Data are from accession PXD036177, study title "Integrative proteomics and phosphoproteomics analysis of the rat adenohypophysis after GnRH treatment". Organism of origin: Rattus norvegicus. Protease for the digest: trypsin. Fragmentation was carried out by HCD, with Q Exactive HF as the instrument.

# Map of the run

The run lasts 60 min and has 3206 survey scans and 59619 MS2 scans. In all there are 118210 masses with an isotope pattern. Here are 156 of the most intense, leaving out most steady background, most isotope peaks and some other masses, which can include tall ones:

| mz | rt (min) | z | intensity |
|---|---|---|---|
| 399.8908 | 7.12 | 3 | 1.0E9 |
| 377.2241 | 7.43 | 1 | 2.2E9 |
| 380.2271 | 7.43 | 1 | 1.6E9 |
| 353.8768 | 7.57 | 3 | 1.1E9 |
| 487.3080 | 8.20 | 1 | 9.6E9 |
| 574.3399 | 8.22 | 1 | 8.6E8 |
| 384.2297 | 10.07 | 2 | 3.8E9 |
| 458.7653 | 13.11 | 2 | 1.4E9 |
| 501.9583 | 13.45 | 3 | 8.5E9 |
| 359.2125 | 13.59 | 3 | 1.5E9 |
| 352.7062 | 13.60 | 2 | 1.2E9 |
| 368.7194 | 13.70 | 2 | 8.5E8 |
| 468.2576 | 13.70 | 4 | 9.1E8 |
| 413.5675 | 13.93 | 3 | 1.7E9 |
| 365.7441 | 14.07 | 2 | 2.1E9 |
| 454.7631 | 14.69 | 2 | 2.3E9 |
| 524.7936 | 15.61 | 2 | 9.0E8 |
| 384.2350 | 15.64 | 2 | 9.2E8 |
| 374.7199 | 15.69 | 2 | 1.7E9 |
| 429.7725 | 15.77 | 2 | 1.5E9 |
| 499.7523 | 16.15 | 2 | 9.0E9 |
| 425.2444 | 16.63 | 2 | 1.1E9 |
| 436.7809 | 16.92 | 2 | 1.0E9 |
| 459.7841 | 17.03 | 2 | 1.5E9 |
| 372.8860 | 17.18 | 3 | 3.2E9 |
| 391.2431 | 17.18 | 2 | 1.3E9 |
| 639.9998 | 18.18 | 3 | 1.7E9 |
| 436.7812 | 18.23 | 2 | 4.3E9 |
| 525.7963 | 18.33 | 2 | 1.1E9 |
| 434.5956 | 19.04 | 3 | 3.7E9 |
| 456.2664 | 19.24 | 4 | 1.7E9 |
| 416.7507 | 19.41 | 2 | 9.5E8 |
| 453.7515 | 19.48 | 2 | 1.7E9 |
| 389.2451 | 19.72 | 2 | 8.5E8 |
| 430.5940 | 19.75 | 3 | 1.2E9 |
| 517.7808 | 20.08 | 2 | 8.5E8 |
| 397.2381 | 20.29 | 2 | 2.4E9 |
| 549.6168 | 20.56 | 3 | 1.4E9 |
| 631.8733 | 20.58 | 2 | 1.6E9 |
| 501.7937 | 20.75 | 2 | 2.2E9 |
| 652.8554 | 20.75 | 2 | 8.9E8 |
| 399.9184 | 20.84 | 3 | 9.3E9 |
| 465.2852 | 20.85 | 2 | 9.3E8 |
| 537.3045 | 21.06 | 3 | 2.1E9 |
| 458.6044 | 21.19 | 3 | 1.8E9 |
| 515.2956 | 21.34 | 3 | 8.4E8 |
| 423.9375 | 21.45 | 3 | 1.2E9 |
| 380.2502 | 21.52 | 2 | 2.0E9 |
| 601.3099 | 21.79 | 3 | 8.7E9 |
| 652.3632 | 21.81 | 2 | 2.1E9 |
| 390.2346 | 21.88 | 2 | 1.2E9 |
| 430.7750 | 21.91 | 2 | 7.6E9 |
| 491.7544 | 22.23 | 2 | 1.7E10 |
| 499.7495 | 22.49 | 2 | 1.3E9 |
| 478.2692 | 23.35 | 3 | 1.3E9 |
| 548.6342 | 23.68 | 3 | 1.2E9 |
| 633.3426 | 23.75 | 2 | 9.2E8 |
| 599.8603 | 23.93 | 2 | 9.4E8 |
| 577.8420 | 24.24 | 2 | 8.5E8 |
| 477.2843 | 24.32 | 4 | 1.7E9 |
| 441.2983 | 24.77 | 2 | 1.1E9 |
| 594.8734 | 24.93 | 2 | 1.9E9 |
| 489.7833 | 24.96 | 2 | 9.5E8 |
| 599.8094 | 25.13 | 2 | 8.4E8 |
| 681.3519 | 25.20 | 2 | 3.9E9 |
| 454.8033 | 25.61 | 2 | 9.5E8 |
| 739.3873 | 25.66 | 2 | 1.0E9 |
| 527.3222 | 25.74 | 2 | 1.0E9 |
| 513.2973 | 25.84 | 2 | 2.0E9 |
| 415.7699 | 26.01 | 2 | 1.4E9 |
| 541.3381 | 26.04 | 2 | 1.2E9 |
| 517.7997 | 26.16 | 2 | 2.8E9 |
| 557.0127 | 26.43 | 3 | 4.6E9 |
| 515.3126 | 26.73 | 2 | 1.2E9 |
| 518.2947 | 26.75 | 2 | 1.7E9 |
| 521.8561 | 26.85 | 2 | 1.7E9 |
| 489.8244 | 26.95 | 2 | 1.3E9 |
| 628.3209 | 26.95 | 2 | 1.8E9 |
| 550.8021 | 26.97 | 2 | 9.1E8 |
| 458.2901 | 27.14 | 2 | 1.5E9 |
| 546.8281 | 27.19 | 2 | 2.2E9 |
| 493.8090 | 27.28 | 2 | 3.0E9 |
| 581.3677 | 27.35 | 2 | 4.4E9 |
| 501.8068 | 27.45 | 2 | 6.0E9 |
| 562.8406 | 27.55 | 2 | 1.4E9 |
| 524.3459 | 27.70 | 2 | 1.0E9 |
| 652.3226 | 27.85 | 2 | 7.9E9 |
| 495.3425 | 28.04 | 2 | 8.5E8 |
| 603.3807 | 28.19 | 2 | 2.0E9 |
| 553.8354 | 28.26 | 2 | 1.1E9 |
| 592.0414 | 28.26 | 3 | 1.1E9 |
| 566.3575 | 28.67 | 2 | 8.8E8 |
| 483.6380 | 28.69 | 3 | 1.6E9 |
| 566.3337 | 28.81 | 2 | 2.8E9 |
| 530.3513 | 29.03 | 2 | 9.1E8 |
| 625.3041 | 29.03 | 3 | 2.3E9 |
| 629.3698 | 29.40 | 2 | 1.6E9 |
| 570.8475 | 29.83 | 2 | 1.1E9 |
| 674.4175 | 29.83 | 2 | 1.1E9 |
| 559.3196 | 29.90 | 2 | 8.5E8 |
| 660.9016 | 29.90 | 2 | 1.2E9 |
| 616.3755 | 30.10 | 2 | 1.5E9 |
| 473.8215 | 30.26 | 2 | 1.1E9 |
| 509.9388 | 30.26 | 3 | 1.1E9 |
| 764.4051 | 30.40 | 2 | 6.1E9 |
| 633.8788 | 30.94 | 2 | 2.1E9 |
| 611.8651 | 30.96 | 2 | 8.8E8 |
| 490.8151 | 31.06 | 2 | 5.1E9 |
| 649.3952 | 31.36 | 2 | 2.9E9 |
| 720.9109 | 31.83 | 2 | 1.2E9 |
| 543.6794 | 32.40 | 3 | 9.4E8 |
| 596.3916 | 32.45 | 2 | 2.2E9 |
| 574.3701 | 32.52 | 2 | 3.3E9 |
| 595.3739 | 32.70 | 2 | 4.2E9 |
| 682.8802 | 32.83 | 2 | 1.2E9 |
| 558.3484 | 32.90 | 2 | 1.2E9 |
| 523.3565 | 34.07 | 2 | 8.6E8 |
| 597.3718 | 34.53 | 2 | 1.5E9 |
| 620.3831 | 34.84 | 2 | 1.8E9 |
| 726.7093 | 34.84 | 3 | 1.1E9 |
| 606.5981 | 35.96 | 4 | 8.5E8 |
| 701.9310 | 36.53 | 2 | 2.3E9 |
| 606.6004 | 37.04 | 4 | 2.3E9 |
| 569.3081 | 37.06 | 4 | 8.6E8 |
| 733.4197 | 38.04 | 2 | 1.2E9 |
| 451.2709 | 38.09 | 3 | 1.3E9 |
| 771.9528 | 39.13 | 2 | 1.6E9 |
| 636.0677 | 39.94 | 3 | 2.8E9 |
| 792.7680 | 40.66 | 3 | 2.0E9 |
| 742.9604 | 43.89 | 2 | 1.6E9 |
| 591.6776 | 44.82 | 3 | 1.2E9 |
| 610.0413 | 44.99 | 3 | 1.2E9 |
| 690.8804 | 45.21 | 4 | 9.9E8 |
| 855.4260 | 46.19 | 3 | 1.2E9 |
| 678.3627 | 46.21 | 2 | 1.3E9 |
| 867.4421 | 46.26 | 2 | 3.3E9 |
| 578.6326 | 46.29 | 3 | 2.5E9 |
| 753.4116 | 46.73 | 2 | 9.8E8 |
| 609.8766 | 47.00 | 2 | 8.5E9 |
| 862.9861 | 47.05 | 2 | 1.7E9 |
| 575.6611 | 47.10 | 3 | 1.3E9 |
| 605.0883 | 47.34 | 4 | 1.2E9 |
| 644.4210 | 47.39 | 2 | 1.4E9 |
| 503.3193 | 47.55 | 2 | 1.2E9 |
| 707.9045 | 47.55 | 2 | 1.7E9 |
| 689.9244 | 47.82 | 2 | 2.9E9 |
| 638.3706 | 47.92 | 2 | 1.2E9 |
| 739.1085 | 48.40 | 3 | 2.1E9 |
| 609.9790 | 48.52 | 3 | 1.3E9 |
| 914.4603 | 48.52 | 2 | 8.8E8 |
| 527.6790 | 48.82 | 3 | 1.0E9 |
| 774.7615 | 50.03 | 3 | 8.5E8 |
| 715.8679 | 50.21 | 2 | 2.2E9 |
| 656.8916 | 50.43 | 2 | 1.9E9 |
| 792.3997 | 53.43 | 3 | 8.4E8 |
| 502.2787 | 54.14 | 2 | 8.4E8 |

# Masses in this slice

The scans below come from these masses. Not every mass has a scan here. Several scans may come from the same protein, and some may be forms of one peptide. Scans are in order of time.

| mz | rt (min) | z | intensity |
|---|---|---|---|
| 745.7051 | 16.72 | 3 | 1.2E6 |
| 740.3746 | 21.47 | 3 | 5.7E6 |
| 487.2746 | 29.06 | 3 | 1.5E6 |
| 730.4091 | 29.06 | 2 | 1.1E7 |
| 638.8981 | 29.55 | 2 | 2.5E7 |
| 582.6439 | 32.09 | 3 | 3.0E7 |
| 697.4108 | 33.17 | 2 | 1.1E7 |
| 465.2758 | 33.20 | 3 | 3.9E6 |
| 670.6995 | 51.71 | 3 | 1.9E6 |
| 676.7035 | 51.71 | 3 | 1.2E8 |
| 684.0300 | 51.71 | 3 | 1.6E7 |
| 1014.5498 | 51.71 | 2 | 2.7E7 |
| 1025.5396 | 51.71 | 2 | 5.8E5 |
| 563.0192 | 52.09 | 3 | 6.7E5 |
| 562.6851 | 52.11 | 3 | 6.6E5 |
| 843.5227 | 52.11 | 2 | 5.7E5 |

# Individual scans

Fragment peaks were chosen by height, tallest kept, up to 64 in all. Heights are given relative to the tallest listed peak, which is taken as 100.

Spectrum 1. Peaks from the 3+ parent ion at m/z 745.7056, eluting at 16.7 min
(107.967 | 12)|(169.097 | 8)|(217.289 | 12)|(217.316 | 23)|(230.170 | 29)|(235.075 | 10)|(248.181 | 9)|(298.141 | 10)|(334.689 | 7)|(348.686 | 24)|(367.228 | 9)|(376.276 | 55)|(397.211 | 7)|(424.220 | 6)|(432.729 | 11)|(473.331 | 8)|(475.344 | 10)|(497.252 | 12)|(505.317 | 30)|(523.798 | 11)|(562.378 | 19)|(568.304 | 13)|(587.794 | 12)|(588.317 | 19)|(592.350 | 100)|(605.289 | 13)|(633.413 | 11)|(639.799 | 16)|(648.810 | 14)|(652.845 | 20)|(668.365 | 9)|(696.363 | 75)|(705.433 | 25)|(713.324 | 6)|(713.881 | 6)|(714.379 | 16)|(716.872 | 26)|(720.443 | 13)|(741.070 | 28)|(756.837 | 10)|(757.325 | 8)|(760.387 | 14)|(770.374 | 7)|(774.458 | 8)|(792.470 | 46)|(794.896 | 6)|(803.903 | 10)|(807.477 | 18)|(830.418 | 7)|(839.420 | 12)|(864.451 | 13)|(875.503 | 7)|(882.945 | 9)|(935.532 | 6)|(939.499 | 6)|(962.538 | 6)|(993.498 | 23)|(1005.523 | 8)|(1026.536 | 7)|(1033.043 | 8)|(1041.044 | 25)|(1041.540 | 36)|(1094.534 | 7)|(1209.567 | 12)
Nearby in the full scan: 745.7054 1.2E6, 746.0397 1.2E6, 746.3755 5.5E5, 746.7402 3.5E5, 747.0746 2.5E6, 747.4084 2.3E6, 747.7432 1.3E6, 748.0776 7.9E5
Peptide: (+229.16)-HSNQPAETDSM(+15.99)SLSEK(+229.16)
Assignment confidence: very high, 99%
Protein: Zc3hc1 protein (Zc3hc1, B2RYM6)
Peaks accounted for: y3 (592.350); b4 (696.363); y1 (376.276); y5 (792.470); y2 (505.317); tag ion (230.170); y4 (705.433); b4++ (348.686); b7 (993.498); b10-H2O++ (639.799); b10++ (648.810); b9++ (605.289); b3 (568.304); b6 (864.451); b9 (1209.567); b7++ (497.252); b6++ (432.729); int. SM(+15.99) (235.075); b12-H2O++ (756.837); int. PAE (298.141); a4 (668.365); b1 (367.228); y5-H2O (774.458); int. PA (169.097); b12-NH3++ (757.325); y7 (1026.536); y6-CH4SO (875.503); b5++ (397.211); b8 (1094.534); y12++ (770.374); y7-CH4SO (962.538); y6 (939.499); b11-H2O++ (713.324); b6-NH3++ (424.220)

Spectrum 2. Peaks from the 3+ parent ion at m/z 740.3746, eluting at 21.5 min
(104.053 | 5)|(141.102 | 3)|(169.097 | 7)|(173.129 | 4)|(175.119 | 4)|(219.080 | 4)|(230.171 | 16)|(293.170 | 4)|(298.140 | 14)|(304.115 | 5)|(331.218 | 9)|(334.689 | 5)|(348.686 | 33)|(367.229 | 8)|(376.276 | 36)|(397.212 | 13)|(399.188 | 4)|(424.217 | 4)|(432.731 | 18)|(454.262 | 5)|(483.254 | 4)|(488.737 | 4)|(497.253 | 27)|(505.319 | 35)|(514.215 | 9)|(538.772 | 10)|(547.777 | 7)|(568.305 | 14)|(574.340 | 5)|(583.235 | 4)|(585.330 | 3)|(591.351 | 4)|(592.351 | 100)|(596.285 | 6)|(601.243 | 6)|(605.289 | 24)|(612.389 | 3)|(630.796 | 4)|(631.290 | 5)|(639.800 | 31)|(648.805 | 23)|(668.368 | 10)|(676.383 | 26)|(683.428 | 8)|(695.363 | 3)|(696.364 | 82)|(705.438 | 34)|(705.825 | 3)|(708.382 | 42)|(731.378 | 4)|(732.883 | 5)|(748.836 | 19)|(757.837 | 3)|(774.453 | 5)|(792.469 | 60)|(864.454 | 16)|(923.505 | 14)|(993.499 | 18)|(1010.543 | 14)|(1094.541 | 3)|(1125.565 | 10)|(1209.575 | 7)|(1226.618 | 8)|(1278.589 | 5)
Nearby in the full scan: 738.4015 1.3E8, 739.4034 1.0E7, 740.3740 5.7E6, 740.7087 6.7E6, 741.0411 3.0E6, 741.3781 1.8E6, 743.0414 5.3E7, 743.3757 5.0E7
Relative to scan 1, the neutral mass is about 15.99 Da lighter. Recurring here: that scan's b9, b9++, b10++, y1, y2, y3, y4 and y5. Shifted by that mass: that scan's y6 to 923.505, y7 to 1010.543.
Peptide: (+229.16)-HSNQPAETDSMSLSEK(+229.16)
Assignment confidence: very high, 99%
Protein: Zc3hc1 protein (Zc3hc1, B2RYM6)
Peaks accounted for: y3 (592.351); b4 (696.364); y5 (792.469); y1 (376.276); y2 (505.319); y4 (705.438); b4++ (348.686); b10-H2O++ (639.800); b7++ (497.253); b9++ (605.289); b10++ (648.805); b12-H2O++ (748.836); b6++ (432.731); b7 (993.499); tag ion (230.171); b6 (864.454); y6 (923.505); b3 (568.305); int. PAE (298.140); y7 (1010.543); b5++ (397.212); a4 (668.368); y8 (1125.565); b8-H2O++ (538.772); int. PAETD (514.215); b1 (367.229); y9 (1226.618); b8++ (547.777); b9 (1209.575); int. PA (169.097); b9-H2O++ (596.285); int. PAETDS (601.243); M immonium (104.053); int. TDS (304.115); y3-H2O (574.340); y5-H2O (774.453); b2 (454.262); b10-H2O (1278.589); int. PAET (399.188); b7-NH3++ (488.737); int. SM (219.080); b6-NH3++ (424.217); b8 (1094.541); int. PA-CO (141.102); b12++ (757.837)

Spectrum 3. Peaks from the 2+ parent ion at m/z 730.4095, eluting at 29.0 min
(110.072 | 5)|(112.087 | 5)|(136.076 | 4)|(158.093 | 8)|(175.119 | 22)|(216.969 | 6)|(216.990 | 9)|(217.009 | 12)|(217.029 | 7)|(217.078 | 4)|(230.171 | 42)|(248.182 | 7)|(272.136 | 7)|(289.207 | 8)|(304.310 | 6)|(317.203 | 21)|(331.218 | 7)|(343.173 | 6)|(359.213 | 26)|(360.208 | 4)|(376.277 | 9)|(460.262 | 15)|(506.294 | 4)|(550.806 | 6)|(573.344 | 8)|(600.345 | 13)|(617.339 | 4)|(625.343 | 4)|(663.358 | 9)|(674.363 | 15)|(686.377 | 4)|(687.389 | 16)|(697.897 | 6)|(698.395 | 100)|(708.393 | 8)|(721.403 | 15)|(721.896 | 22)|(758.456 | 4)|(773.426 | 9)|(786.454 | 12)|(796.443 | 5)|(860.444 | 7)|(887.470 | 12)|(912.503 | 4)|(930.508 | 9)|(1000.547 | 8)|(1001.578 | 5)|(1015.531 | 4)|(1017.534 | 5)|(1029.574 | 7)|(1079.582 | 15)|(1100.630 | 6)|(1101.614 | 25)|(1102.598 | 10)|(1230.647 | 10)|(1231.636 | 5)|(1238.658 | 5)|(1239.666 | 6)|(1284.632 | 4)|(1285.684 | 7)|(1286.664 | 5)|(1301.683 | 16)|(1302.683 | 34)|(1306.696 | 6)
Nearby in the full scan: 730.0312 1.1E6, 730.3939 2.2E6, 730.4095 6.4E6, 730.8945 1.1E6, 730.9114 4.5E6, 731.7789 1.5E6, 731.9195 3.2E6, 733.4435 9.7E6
Peptide: (+229.16)-ETLNVGSVAAGGR
Assignment confidence: very high, 99%
Protein: histidine--tRNA ligase (Hars2, F1M9C9)
Peaks accounted for: tag ion (230.171); b1 (359.213); y12 (1101.614); y1 (175.119); prec-NH3++ (721.896); b4 (687.389); b2 (460.262); y8 (674.363); prec-H2O++ (721.403); b5 (786.454); y10 (887.470); y9 (773.426); b7 (930.508); b3 (573.344); y11 (1000.547); y1-NH3 (158.093); b12 (1285.684); a1 (331.218); b8 (1029.574); y3-NH3 (272.136); y4-NH3 (343.173); b9 (1100.630); a8 (1001.578); R-NH3 immonium (112.087); y7 (617.339); b7-H2O (912.503); a5 (758.456)

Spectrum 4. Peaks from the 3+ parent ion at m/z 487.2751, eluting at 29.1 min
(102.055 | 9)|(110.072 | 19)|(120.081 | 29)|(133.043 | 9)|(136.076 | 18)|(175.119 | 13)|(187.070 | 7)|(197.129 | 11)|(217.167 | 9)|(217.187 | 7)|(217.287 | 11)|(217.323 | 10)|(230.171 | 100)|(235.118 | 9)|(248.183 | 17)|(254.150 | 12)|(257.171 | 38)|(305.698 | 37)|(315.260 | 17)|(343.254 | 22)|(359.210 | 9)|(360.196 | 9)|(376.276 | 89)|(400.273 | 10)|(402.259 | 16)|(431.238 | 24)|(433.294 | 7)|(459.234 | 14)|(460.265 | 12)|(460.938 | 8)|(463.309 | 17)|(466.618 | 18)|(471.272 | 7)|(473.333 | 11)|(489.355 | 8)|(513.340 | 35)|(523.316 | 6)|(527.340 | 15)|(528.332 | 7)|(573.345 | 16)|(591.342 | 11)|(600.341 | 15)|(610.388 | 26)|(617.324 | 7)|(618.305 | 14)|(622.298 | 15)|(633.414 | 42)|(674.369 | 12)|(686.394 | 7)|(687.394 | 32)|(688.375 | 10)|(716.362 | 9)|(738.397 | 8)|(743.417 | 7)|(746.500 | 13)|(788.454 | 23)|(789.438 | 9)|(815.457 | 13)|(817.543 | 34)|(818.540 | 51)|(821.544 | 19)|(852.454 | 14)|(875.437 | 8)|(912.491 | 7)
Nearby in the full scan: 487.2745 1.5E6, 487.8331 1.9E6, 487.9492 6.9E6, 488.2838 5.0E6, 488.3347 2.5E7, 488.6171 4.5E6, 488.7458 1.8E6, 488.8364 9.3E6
Same neutral mass as scan 3, at another charge and at about the same time. Shared peaks include scan 3's b1, b2, b3, b4, y1 and y8.
Peptide: (+229.16)-ETLNVGSVAAGGR
Assignment confidence: high, 90%
Protein: histidine--tRNA ligase (Hars2, F1M9C9)
Peaks accounted for: tag ion (230.171); b4 (687.394); y5 (431.238); b3 (573.345); y1 (175.119); y8 (674.369); b2 (460.265); E immonium (102.055); y4 (360.196); b1 (359.210); b7-H2O (912.491)

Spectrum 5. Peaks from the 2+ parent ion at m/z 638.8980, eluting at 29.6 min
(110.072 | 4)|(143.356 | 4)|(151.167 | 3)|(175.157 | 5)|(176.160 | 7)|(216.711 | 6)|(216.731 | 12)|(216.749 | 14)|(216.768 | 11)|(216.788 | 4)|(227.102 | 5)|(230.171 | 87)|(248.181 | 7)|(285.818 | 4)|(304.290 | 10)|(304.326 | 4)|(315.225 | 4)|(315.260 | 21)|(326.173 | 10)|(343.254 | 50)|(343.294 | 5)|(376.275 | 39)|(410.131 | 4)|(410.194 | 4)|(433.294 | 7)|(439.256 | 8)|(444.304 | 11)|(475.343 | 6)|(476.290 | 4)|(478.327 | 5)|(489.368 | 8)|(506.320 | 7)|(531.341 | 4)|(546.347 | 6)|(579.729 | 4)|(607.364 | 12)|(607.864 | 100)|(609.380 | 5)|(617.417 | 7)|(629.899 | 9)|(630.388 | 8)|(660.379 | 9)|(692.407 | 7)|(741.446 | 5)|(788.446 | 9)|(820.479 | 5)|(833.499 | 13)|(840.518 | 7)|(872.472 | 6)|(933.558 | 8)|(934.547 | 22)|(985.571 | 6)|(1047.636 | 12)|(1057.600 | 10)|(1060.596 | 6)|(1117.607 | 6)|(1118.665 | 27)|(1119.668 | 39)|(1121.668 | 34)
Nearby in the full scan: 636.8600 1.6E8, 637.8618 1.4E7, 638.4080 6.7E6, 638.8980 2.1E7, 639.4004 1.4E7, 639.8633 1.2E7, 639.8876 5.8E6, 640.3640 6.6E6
Peptide: (+229.16)-LTSEQLK(+229.16)
Assignment confidence: moderate, 80%
Protein: histidine--tRNA ligase (Hars2, F1M9C9), if the peptide is right
Peaks accounted for: tag ion (230.171); b1 (343.254); y1 (376.275); y6 (934.547); a1 (315.260); y5 (833.499); b2 (444.304); b5 (788.446); b4 (660.379); prec-H2O++ (629.899); prec-NH3++ (630.388); y2 (489.368); y3 (617.417); b3 (531.341)

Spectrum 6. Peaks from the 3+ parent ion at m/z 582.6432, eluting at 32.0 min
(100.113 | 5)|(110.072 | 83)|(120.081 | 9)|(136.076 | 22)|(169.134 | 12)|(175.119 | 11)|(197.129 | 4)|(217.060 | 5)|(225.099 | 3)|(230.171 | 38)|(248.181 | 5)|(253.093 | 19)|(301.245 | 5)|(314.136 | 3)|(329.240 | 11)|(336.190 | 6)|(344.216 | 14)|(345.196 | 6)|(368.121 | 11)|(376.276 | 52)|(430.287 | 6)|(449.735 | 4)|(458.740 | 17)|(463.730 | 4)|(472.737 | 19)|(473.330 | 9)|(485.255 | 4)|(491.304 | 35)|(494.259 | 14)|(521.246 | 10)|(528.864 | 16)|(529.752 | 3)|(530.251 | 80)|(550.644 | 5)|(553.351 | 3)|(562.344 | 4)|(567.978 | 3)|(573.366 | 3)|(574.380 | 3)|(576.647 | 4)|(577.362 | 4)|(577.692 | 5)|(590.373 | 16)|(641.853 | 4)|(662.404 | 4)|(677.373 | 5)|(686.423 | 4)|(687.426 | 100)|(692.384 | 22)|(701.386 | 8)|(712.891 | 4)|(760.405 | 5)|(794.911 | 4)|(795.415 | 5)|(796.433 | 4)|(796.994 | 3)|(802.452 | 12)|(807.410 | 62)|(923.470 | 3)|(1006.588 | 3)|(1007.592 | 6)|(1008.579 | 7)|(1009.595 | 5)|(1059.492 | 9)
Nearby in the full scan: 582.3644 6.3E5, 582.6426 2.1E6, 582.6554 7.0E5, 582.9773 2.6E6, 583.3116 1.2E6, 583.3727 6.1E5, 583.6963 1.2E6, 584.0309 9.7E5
Peptide: (+229.16)-VTFDDHDPVDK(+229.16)
Assignment confidence: very high, 99%
Protein: Heterogeneous nuclear ribonucleoproteins A2/B1 (Hnrnpa2b1, A7VJC2)
Peaks accounted for: y4 (687.426); H immonium (110.072); b7++ (530.251); b5 (807.410); y1 (376.276); tag ion (230.171); y2 (491.304); b4 (692.384); int. DH (253.093); b6++ (472.737); y3 (590.373); y4++ (344.216); y5 (802.452); int. PV-CO (169.134); b1 (329.240); int. DDH (368.121); b7-H2O++ (521.246); b7 (1059.492); F immonium (120.081); b2 (430.287); a1 (301.245); int. PV (197.129); b6-H2O++ (463.730); int. DH-CO (225.099)

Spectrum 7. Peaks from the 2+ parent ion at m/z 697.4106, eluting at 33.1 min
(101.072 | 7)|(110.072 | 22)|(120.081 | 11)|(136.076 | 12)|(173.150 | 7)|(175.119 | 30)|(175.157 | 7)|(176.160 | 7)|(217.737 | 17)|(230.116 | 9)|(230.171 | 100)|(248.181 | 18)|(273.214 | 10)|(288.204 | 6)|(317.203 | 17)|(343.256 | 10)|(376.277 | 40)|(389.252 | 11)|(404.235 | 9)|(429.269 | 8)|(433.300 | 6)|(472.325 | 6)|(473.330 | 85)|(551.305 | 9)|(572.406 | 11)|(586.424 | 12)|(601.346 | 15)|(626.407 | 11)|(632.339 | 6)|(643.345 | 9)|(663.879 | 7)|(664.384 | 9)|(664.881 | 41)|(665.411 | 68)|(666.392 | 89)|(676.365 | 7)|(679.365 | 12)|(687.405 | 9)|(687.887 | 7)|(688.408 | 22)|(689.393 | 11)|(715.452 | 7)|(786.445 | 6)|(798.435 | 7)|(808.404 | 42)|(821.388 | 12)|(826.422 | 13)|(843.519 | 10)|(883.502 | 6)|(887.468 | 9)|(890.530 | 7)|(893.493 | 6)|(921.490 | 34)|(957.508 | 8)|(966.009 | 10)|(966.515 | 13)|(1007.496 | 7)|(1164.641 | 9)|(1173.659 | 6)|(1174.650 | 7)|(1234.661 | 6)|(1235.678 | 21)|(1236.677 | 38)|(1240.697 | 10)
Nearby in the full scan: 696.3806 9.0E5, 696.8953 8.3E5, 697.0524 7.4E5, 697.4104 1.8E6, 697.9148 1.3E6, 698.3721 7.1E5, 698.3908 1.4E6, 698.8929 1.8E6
Peptide: (+229.16)-SSFQEIPK(+229.16)
Assignment confidence: very high, 99%
Protein: EF-hand calcium binding domain 14 (Efcab14, A0A8I5ZLM3)
Peaks accounted for: tag ion (230.171); y2 (473.330); b5 (808.404); y1 (376.277); b6 (921.490); prec-H2O++ (688.408); b1 (317.203); b4 (679.365); F immonium (120.081); y5 (843.519); b3 (551.305); b2 (404.235); Q immonium (101.072); y4 (715.452); a6 (893.493)

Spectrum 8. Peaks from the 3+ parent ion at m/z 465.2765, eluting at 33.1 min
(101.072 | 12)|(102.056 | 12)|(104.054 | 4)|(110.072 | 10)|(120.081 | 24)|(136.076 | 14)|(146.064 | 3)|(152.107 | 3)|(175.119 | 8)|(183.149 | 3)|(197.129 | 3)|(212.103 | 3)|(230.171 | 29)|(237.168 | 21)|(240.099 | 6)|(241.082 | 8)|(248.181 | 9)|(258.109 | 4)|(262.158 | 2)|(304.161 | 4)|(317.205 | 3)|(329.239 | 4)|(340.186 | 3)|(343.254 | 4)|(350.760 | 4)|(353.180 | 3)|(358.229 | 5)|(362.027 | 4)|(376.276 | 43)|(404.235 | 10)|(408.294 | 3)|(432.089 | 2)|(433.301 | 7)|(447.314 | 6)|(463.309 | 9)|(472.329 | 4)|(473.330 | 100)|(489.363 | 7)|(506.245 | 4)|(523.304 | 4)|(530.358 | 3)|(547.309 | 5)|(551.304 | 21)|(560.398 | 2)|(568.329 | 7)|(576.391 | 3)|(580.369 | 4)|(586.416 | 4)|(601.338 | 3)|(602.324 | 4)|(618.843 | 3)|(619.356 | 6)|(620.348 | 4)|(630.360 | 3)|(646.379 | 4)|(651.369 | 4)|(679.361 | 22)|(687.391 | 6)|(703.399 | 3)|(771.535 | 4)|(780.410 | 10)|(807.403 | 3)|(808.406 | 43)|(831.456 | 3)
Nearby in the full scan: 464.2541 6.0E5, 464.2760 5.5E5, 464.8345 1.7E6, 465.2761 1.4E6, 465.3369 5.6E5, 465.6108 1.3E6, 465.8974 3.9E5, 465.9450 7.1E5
The same neutral mass as scan 7, in a different charge state and at about the same time. Recurring here: scan 7's b1, b2, b3, b4, b5, y1 and y2.
Peptide: (+229.16)-SSFQEIPK(+229.16)
Assignment confidence: very high, 99%
Protein: EF-hand calcium binding domain 14 (Efcab14, A0A8I5ZLM3)
Peaks accounted for: y2 (473.330); b5 (808.406); y1 (376.276); tag ion (230.171); F immonium (120.081); b4 (679.361); b3 (551.304); y2++ (237.168); E immonium (102.056); Q immonium (101.072); b2 (404.235); a5 (780.410); int. QE-H2O (240.099); y4++ (358.229); a4 (651.369); y3 (586.416); a3 (523.304); int. QE (258.109); b1 (317.205); int. EIP (340.186)

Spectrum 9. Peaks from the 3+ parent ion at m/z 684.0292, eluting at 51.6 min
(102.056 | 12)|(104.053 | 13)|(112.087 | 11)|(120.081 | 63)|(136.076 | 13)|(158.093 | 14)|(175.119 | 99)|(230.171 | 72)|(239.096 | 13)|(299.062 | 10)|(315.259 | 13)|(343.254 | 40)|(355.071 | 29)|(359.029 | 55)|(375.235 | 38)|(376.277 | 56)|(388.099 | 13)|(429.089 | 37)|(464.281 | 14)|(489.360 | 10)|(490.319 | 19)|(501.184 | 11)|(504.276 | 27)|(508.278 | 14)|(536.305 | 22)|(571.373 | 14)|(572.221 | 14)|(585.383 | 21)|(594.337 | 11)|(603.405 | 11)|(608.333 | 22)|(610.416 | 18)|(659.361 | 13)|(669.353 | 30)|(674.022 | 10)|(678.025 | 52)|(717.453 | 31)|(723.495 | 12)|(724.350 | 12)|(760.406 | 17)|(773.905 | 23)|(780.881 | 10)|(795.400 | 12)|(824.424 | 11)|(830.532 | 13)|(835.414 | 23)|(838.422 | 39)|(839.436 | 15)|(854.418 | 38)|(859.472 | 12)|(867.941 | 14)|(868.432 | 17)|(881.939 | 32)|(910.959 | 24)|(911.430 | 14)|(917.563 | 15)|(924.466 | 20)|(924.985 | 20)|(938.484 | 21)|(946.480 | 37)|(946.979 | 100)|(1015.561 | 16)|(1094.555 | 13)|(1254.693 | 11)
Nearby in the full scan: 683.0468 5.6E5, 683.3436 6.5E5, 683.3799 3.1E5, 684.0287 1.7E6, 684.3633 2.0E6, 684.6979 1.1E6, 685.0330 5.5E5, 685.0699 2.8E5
Peptide: (+229.16)-LFIGGLSFETTEESLR and a sodium ion in place of a proton (+21.982 Da), position not fixed by the fragments
Assignment confidence: high, 90%
Protein: Heterogeneous nuclear ribonucleoproteins A2/B1 (Hnrnpa2b1, A7VJC2)
Peaks accounted for: y1 (175.119); tag ion (230.171); F immonium (120.081); prec-H2O+++ (678.025); b1 (343.254); y3 (375.235); y15++ (854.418); b5 (717.453); y4 (504.276); y7 (835.414); b2 (490.319); b7 (917.563); y1-NH3 (158.093); a1 (315.259); b6 (830.532); E immonium (102.056); b3 (603.405); R-NH3 immonium (112.087); y14++ (780.881)

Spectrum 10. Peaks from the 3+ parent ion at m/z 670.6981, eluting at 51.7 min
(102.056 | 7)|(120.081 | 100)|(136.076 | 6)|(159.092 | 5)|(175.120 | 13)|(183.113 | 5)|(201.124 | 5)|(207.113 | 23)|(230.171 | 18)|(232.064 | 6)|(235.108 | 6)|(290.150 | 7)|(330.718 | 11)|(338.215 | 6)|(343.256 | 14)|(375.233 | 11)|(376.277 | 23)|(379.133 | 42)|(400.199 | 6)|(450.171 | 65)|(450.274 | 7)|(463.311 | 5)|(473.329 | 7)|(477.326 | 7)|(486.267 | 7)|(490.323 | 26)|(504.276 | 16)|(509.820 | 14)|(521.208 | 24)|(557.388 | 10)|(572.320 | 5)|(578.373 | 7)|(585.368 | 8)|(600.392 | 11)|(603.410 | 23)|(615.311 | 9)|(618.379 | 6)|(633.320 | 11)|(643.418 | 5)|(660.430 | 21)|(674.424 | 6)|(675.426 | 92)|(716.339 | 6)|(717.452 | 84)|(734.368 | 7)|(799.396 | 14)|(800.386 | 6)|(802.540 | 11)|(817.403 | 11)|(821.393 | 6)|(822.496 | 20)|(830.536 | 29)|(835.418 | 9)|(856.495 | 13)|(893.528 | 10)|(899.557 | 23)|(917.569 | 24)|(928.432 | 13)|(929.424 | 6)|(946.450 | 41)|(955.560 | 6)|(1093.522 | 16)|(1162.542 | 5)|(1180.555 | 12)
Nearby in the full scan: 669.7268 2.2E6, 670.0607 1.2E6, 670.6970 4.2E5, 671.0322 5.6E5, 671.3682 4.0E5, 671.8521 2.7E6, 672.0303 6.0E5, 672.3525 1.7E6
Compared with scan 9, this peptide measures about 39.99 Da lighter. Shared peaks include scan 9's b2, b3, b5, b6, b7, y1, y3 and y4.
Peptide: (+229.16)-LFIGGLSFET(-18.01)TEESLR
Assignment confidence: moderate, 65%
Other candidates: (+229.16)-LFIGGLSFE(-18.01)TTEESLR - very low, 20%
Protein: Heterogeneous nuclear ribonucleoproteins A2/B1 (Hnrnpa2b1, A7VJC2)
Peaks accounted for (best match): F immonium (120.081); b5 (717.452); y8 (946.450); b6 (830.536); b2 (490.323); b7 (917.569); b3 (603.410); b7-H2O (899.557); int. SF-CO (207.113); b4 (660.430); tag ion (230.171); y4 (504.276); y9 (1093.522); b1 (343.256); y7-H2O (799.396); y8-H2O (928.432); y1 (175.120); y10 (1180.555); a6 (802.540); y5 (633.320); y7 (817.403); y3 (375.233); y5-H2O (615.311); y4-H2O (486.267); y6 (734.368); E immonium (102.056); int. SF (235.108); y7-H2O++ (400.199); y7-NH3 (800.386); y8-NH3 (929.424); y10-H2O (1162.542); int. LS-H2O (183.113); int. LS (201.124)

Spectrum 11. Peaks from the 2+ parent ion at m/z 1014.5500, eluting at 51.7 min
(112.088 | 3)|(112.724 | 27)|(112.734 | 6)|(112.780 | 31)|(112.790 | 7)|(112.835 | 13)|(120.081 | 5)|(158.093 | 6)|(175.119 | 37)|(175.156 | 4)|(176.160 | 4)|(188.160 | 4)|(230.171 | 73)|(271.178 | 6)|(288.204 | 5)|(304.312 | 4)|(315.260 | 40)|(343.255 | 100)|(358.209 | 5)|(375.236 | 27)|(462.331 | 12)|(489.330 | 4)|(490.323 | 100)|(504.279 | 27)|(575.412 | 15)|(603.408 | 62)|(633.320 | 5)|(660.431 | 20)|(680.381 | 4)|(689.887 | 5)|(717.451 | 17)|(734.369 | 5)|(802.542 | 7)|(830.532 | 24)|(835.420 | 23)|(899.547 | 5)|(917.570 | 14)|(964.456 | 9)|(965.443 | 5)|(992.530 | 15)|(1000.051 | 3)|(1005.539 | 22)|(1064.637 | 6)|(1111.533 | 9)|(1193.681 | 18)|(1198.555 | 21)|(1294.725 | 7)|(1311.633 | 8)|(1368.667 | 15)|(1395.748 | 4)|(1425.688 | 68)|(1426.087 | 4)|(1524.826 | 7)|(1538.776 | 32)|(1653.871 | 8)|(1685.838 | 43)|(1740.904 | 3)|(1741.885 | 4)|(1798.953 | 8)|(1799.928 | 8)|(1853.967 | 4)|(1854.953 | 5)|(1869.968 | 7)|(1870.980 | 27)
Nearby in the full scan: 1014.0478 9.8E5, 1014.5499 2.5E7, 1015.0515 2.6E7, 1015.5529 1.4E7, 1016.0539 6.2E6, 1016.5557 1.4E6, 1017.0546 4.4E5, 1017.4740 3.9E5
Compared with scan 9, this peptide measures about 21.98 Da lighter. Shared peaks include that scan's b3, b5, b6, b7, y1, y3, y4 and y7.
Peptide: (+229.16)-LFIGGLSFETTEESLR
Assignment confidence: very high, 99%
Protein: Heterogeneous nuclear ribonucleoproteins A2/B1 (Hnrnpa2b1, A7VJC2)
Peaks accounted for: b1 (343.255); b2 (490.323); tag ion (230.171); y13 (1425.688); b3 (603.408); y15 (1685.838); a1 (315.260); y1 (175.119); y14 (1538.776); y3 (375.236); y4 (504.279); b6 (830.532); y7 (835.420); prec-H2O++ (1005.539); y10 (1198.555); b4 (660.431); b9 (1193.681); b5 (717.451); y12 (1368.667); a3 (575.412); b7 (917.570); a2 (462.331); y8 (964.456); y9 (1111.533); b13 (1653.871); y11 (1311.633); a6 (802.542); b10 (1294.725); b12 (1524.826); y1-NH3 (158.093); b8 (1064.637); y2-NH3 (271.178); y6 (734.369); y3-NH3 (358.209); F immonium (120.081); y2 (288.204); y5 (633.320); b7-H2O (899.547); b15 (1853.967); R-NH3 immonium (112.088); b14 (1740.904)

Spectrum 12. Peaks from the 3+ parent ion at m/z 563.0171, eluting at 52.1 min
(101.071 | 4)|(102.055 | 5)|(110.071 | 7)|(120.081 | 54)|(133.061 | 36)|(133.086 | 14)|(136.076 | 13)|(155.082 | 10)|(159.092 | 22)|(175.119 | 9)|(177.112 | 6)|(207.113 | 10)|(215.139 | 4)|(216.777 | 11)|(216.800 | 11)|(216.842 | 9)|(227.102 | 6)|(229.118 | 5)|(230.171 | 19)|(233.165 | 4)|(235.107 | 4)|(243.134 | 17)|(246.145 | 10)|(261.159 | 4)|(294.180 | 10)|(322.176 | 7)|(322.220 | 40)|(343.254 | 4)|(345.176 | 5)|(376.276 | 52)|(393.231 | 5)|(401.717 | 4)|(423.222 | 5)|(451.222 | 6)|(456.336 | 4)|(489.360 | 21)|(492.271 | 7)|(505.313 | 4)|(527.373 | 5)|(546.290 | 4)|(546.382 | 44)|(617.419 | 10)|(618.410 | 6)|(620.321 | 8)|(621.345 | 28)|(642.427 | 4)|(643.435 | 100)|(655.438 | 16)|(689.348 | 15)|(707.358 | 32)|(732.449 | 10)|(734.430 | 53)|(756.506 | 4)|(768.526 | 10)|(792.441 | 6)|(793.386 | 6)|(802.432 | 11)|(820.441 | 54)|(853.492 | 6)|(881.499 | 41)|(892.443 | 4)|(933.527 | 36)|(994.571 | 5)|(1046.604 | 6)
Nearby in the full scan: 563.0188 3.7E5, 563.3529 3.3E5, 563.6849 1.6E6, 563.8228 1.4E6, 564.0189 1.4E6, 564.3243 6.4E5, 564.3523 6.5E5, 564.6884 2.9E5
Peptide: (+229.16)-IIAQLWDAGIK(+229.16) as its M+1 isotope
Assignment confidence: very high, 99%
Protein: histidine--tRNA ligase (Hars2, F1M9C9)
Peaks accounted for: y1 (376.276); y3 (546.382); W immonium (159.092); y2 (489.360); tag ion (230.171); b4 (655.438); b5 (768.526); y4 (617.419); y5 (732.449); b3 (527.373); b1 (343.254); Q immonium (101.071); b2 (456.336)

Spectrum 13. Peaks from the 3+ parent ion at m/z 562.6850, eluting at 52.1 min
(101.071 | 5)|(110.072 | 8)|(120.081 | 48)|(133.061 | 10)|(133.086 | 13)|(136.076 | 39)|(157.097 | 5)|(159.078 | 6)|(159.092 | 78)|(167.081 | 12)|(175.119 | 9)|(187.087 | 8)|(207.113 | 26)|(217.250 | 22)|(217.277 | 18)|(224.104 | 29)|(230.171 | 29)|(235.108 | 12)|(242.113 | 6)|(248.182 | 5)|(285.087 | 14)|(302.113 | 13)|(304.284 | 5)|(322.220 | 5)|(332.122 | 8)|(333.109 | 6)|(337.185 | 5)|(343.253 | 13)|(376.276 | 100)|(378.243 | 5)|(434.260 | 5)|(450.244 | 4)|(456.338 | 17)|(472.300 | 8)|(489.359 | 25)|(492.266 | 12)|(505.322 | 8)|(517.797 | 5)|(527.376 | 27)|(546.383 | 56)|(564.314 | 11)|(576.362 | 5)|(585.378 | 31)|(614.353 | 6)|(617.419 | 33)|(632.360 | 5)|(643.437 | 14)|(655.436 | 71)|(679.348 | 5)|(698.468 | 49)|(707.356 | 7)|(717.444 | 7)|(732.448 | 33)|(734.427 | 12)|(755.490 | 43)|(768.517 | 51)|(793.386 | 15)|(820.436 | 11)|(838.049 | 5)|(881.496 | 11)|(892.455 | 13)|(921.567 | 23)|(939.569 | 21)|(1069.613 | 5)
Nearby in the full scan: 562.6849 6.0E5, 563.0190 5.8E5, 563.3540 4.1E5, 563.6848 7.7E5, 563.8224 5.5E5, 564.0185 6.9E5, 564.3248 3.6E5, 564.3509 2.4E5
Peptide: (+229.16)-IIAQLWDAGIK(+229.16)
Assignment confidence: very high, 99%
Protein: histidine--tRNA ligase (Hars2, F1M9C9)
Peaks accounted for: y1 (376.276); W immonium (159.092); b4 (655.436); y3 (546.383); b5 (768.517); y4 (617.419); y5 (732.448); tag ion (230.171); b3 (527.376); y2 (489.359); b2 (456.338); int. WD (302.113); b1 (343.253); b7 (1069.613); Q immonium (101.071)

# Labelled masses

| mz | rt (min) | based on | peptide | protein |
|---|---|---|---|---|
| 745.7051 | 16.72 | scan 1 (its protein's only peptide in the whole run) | (+229.16)-HSNQPAETDSM(+15.99)SLSEK(+229.16) | Zc3hc1 (rests on one peptide) |
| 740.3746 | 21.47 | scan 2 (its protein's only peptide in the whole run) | (+229.16)-HSNQPAETDSMSLSEK(+229.16) | Zc3hc1 (rests on one peptide) |
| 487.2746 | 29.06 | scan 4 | (+229.16)-ETLNVGSVAAGGR | Hars2 |
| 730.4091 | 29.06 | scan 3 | (+229.16)-ETLNVGSVAAGGR | Hars2 |
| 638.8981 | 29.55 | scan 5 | (+229.16)-LTSEQLK(+229.16) (uncertain) | Hars2, if the peptide is right |
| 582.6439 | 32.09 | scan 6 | (+229.16)-VTFDDHDPVDK(+229.16) | Hnrnpa2b1 |
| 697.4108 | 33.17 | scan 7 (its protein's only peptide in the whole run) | (+229.16)-SSFQEIPK(+229.16) | Efcab14 (rests on one peptide) |
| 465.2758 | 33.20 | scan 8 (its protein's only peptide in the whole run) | (+229.16)-SSFQEIPK(+229.16) | Efcab14 (rests on one peptide) |
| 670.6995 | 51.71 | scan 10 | (+229.16)-LFIGGLSFET(-18.01)TEESLR (site uncertain) | Hnrnpa2b1 |
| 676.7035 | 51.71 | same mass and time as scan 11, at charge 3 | (+229.16)-LFIGGLSFETTEESLR | Hnrnpa2b1 |
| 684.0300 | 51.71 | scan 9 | (+229.16)-LFIGGLSFETTEESLR plus a sodium ion in place of a proton (+21.982 Da), site not determined | Hnrnpa2b1 |
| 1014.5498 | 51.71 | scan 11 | (+229.16)-LFIGGLSFETTEESLR | Hnrnpa2b1 |
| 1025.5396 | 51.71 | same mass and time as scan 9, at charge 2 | (+229.16)-LFIGGLSFETTEESLR, carrying a sodium ion in place of a proton (+21.982 Da) at an undetermined site | Hnrnpa2b1 |
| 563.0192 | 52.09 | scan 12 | (+229.16)-IIAQLWDAGIK(+229.16) as its M+1 isotope | Hars2 |
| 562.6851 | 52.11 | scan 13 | (+229.16)-IIAQLWDAGIK(+229.16) | Hars2 |
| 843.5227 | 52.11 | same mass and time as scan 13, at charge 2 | (+229.16)-IIAQLWDAGIK(+229.16) | Hars2 |

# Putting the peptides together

- Scans 3, 4, 12 and 13: 2 peptides of histidine--tRNA ligase (Hars2, F1M9C9). These scans cover residues 352-364 and 429-439 of its 507 residues. Scan 5 may belong here too.
- Scans 6, 9, 10 and 11: 2 peptides of Heterogeneous nuclear ribonucleoproteins A2/B1 (Hnrnpa2b1, A7VJC2). These scans cover residues 23-38 and 158-168 of its 353 residues.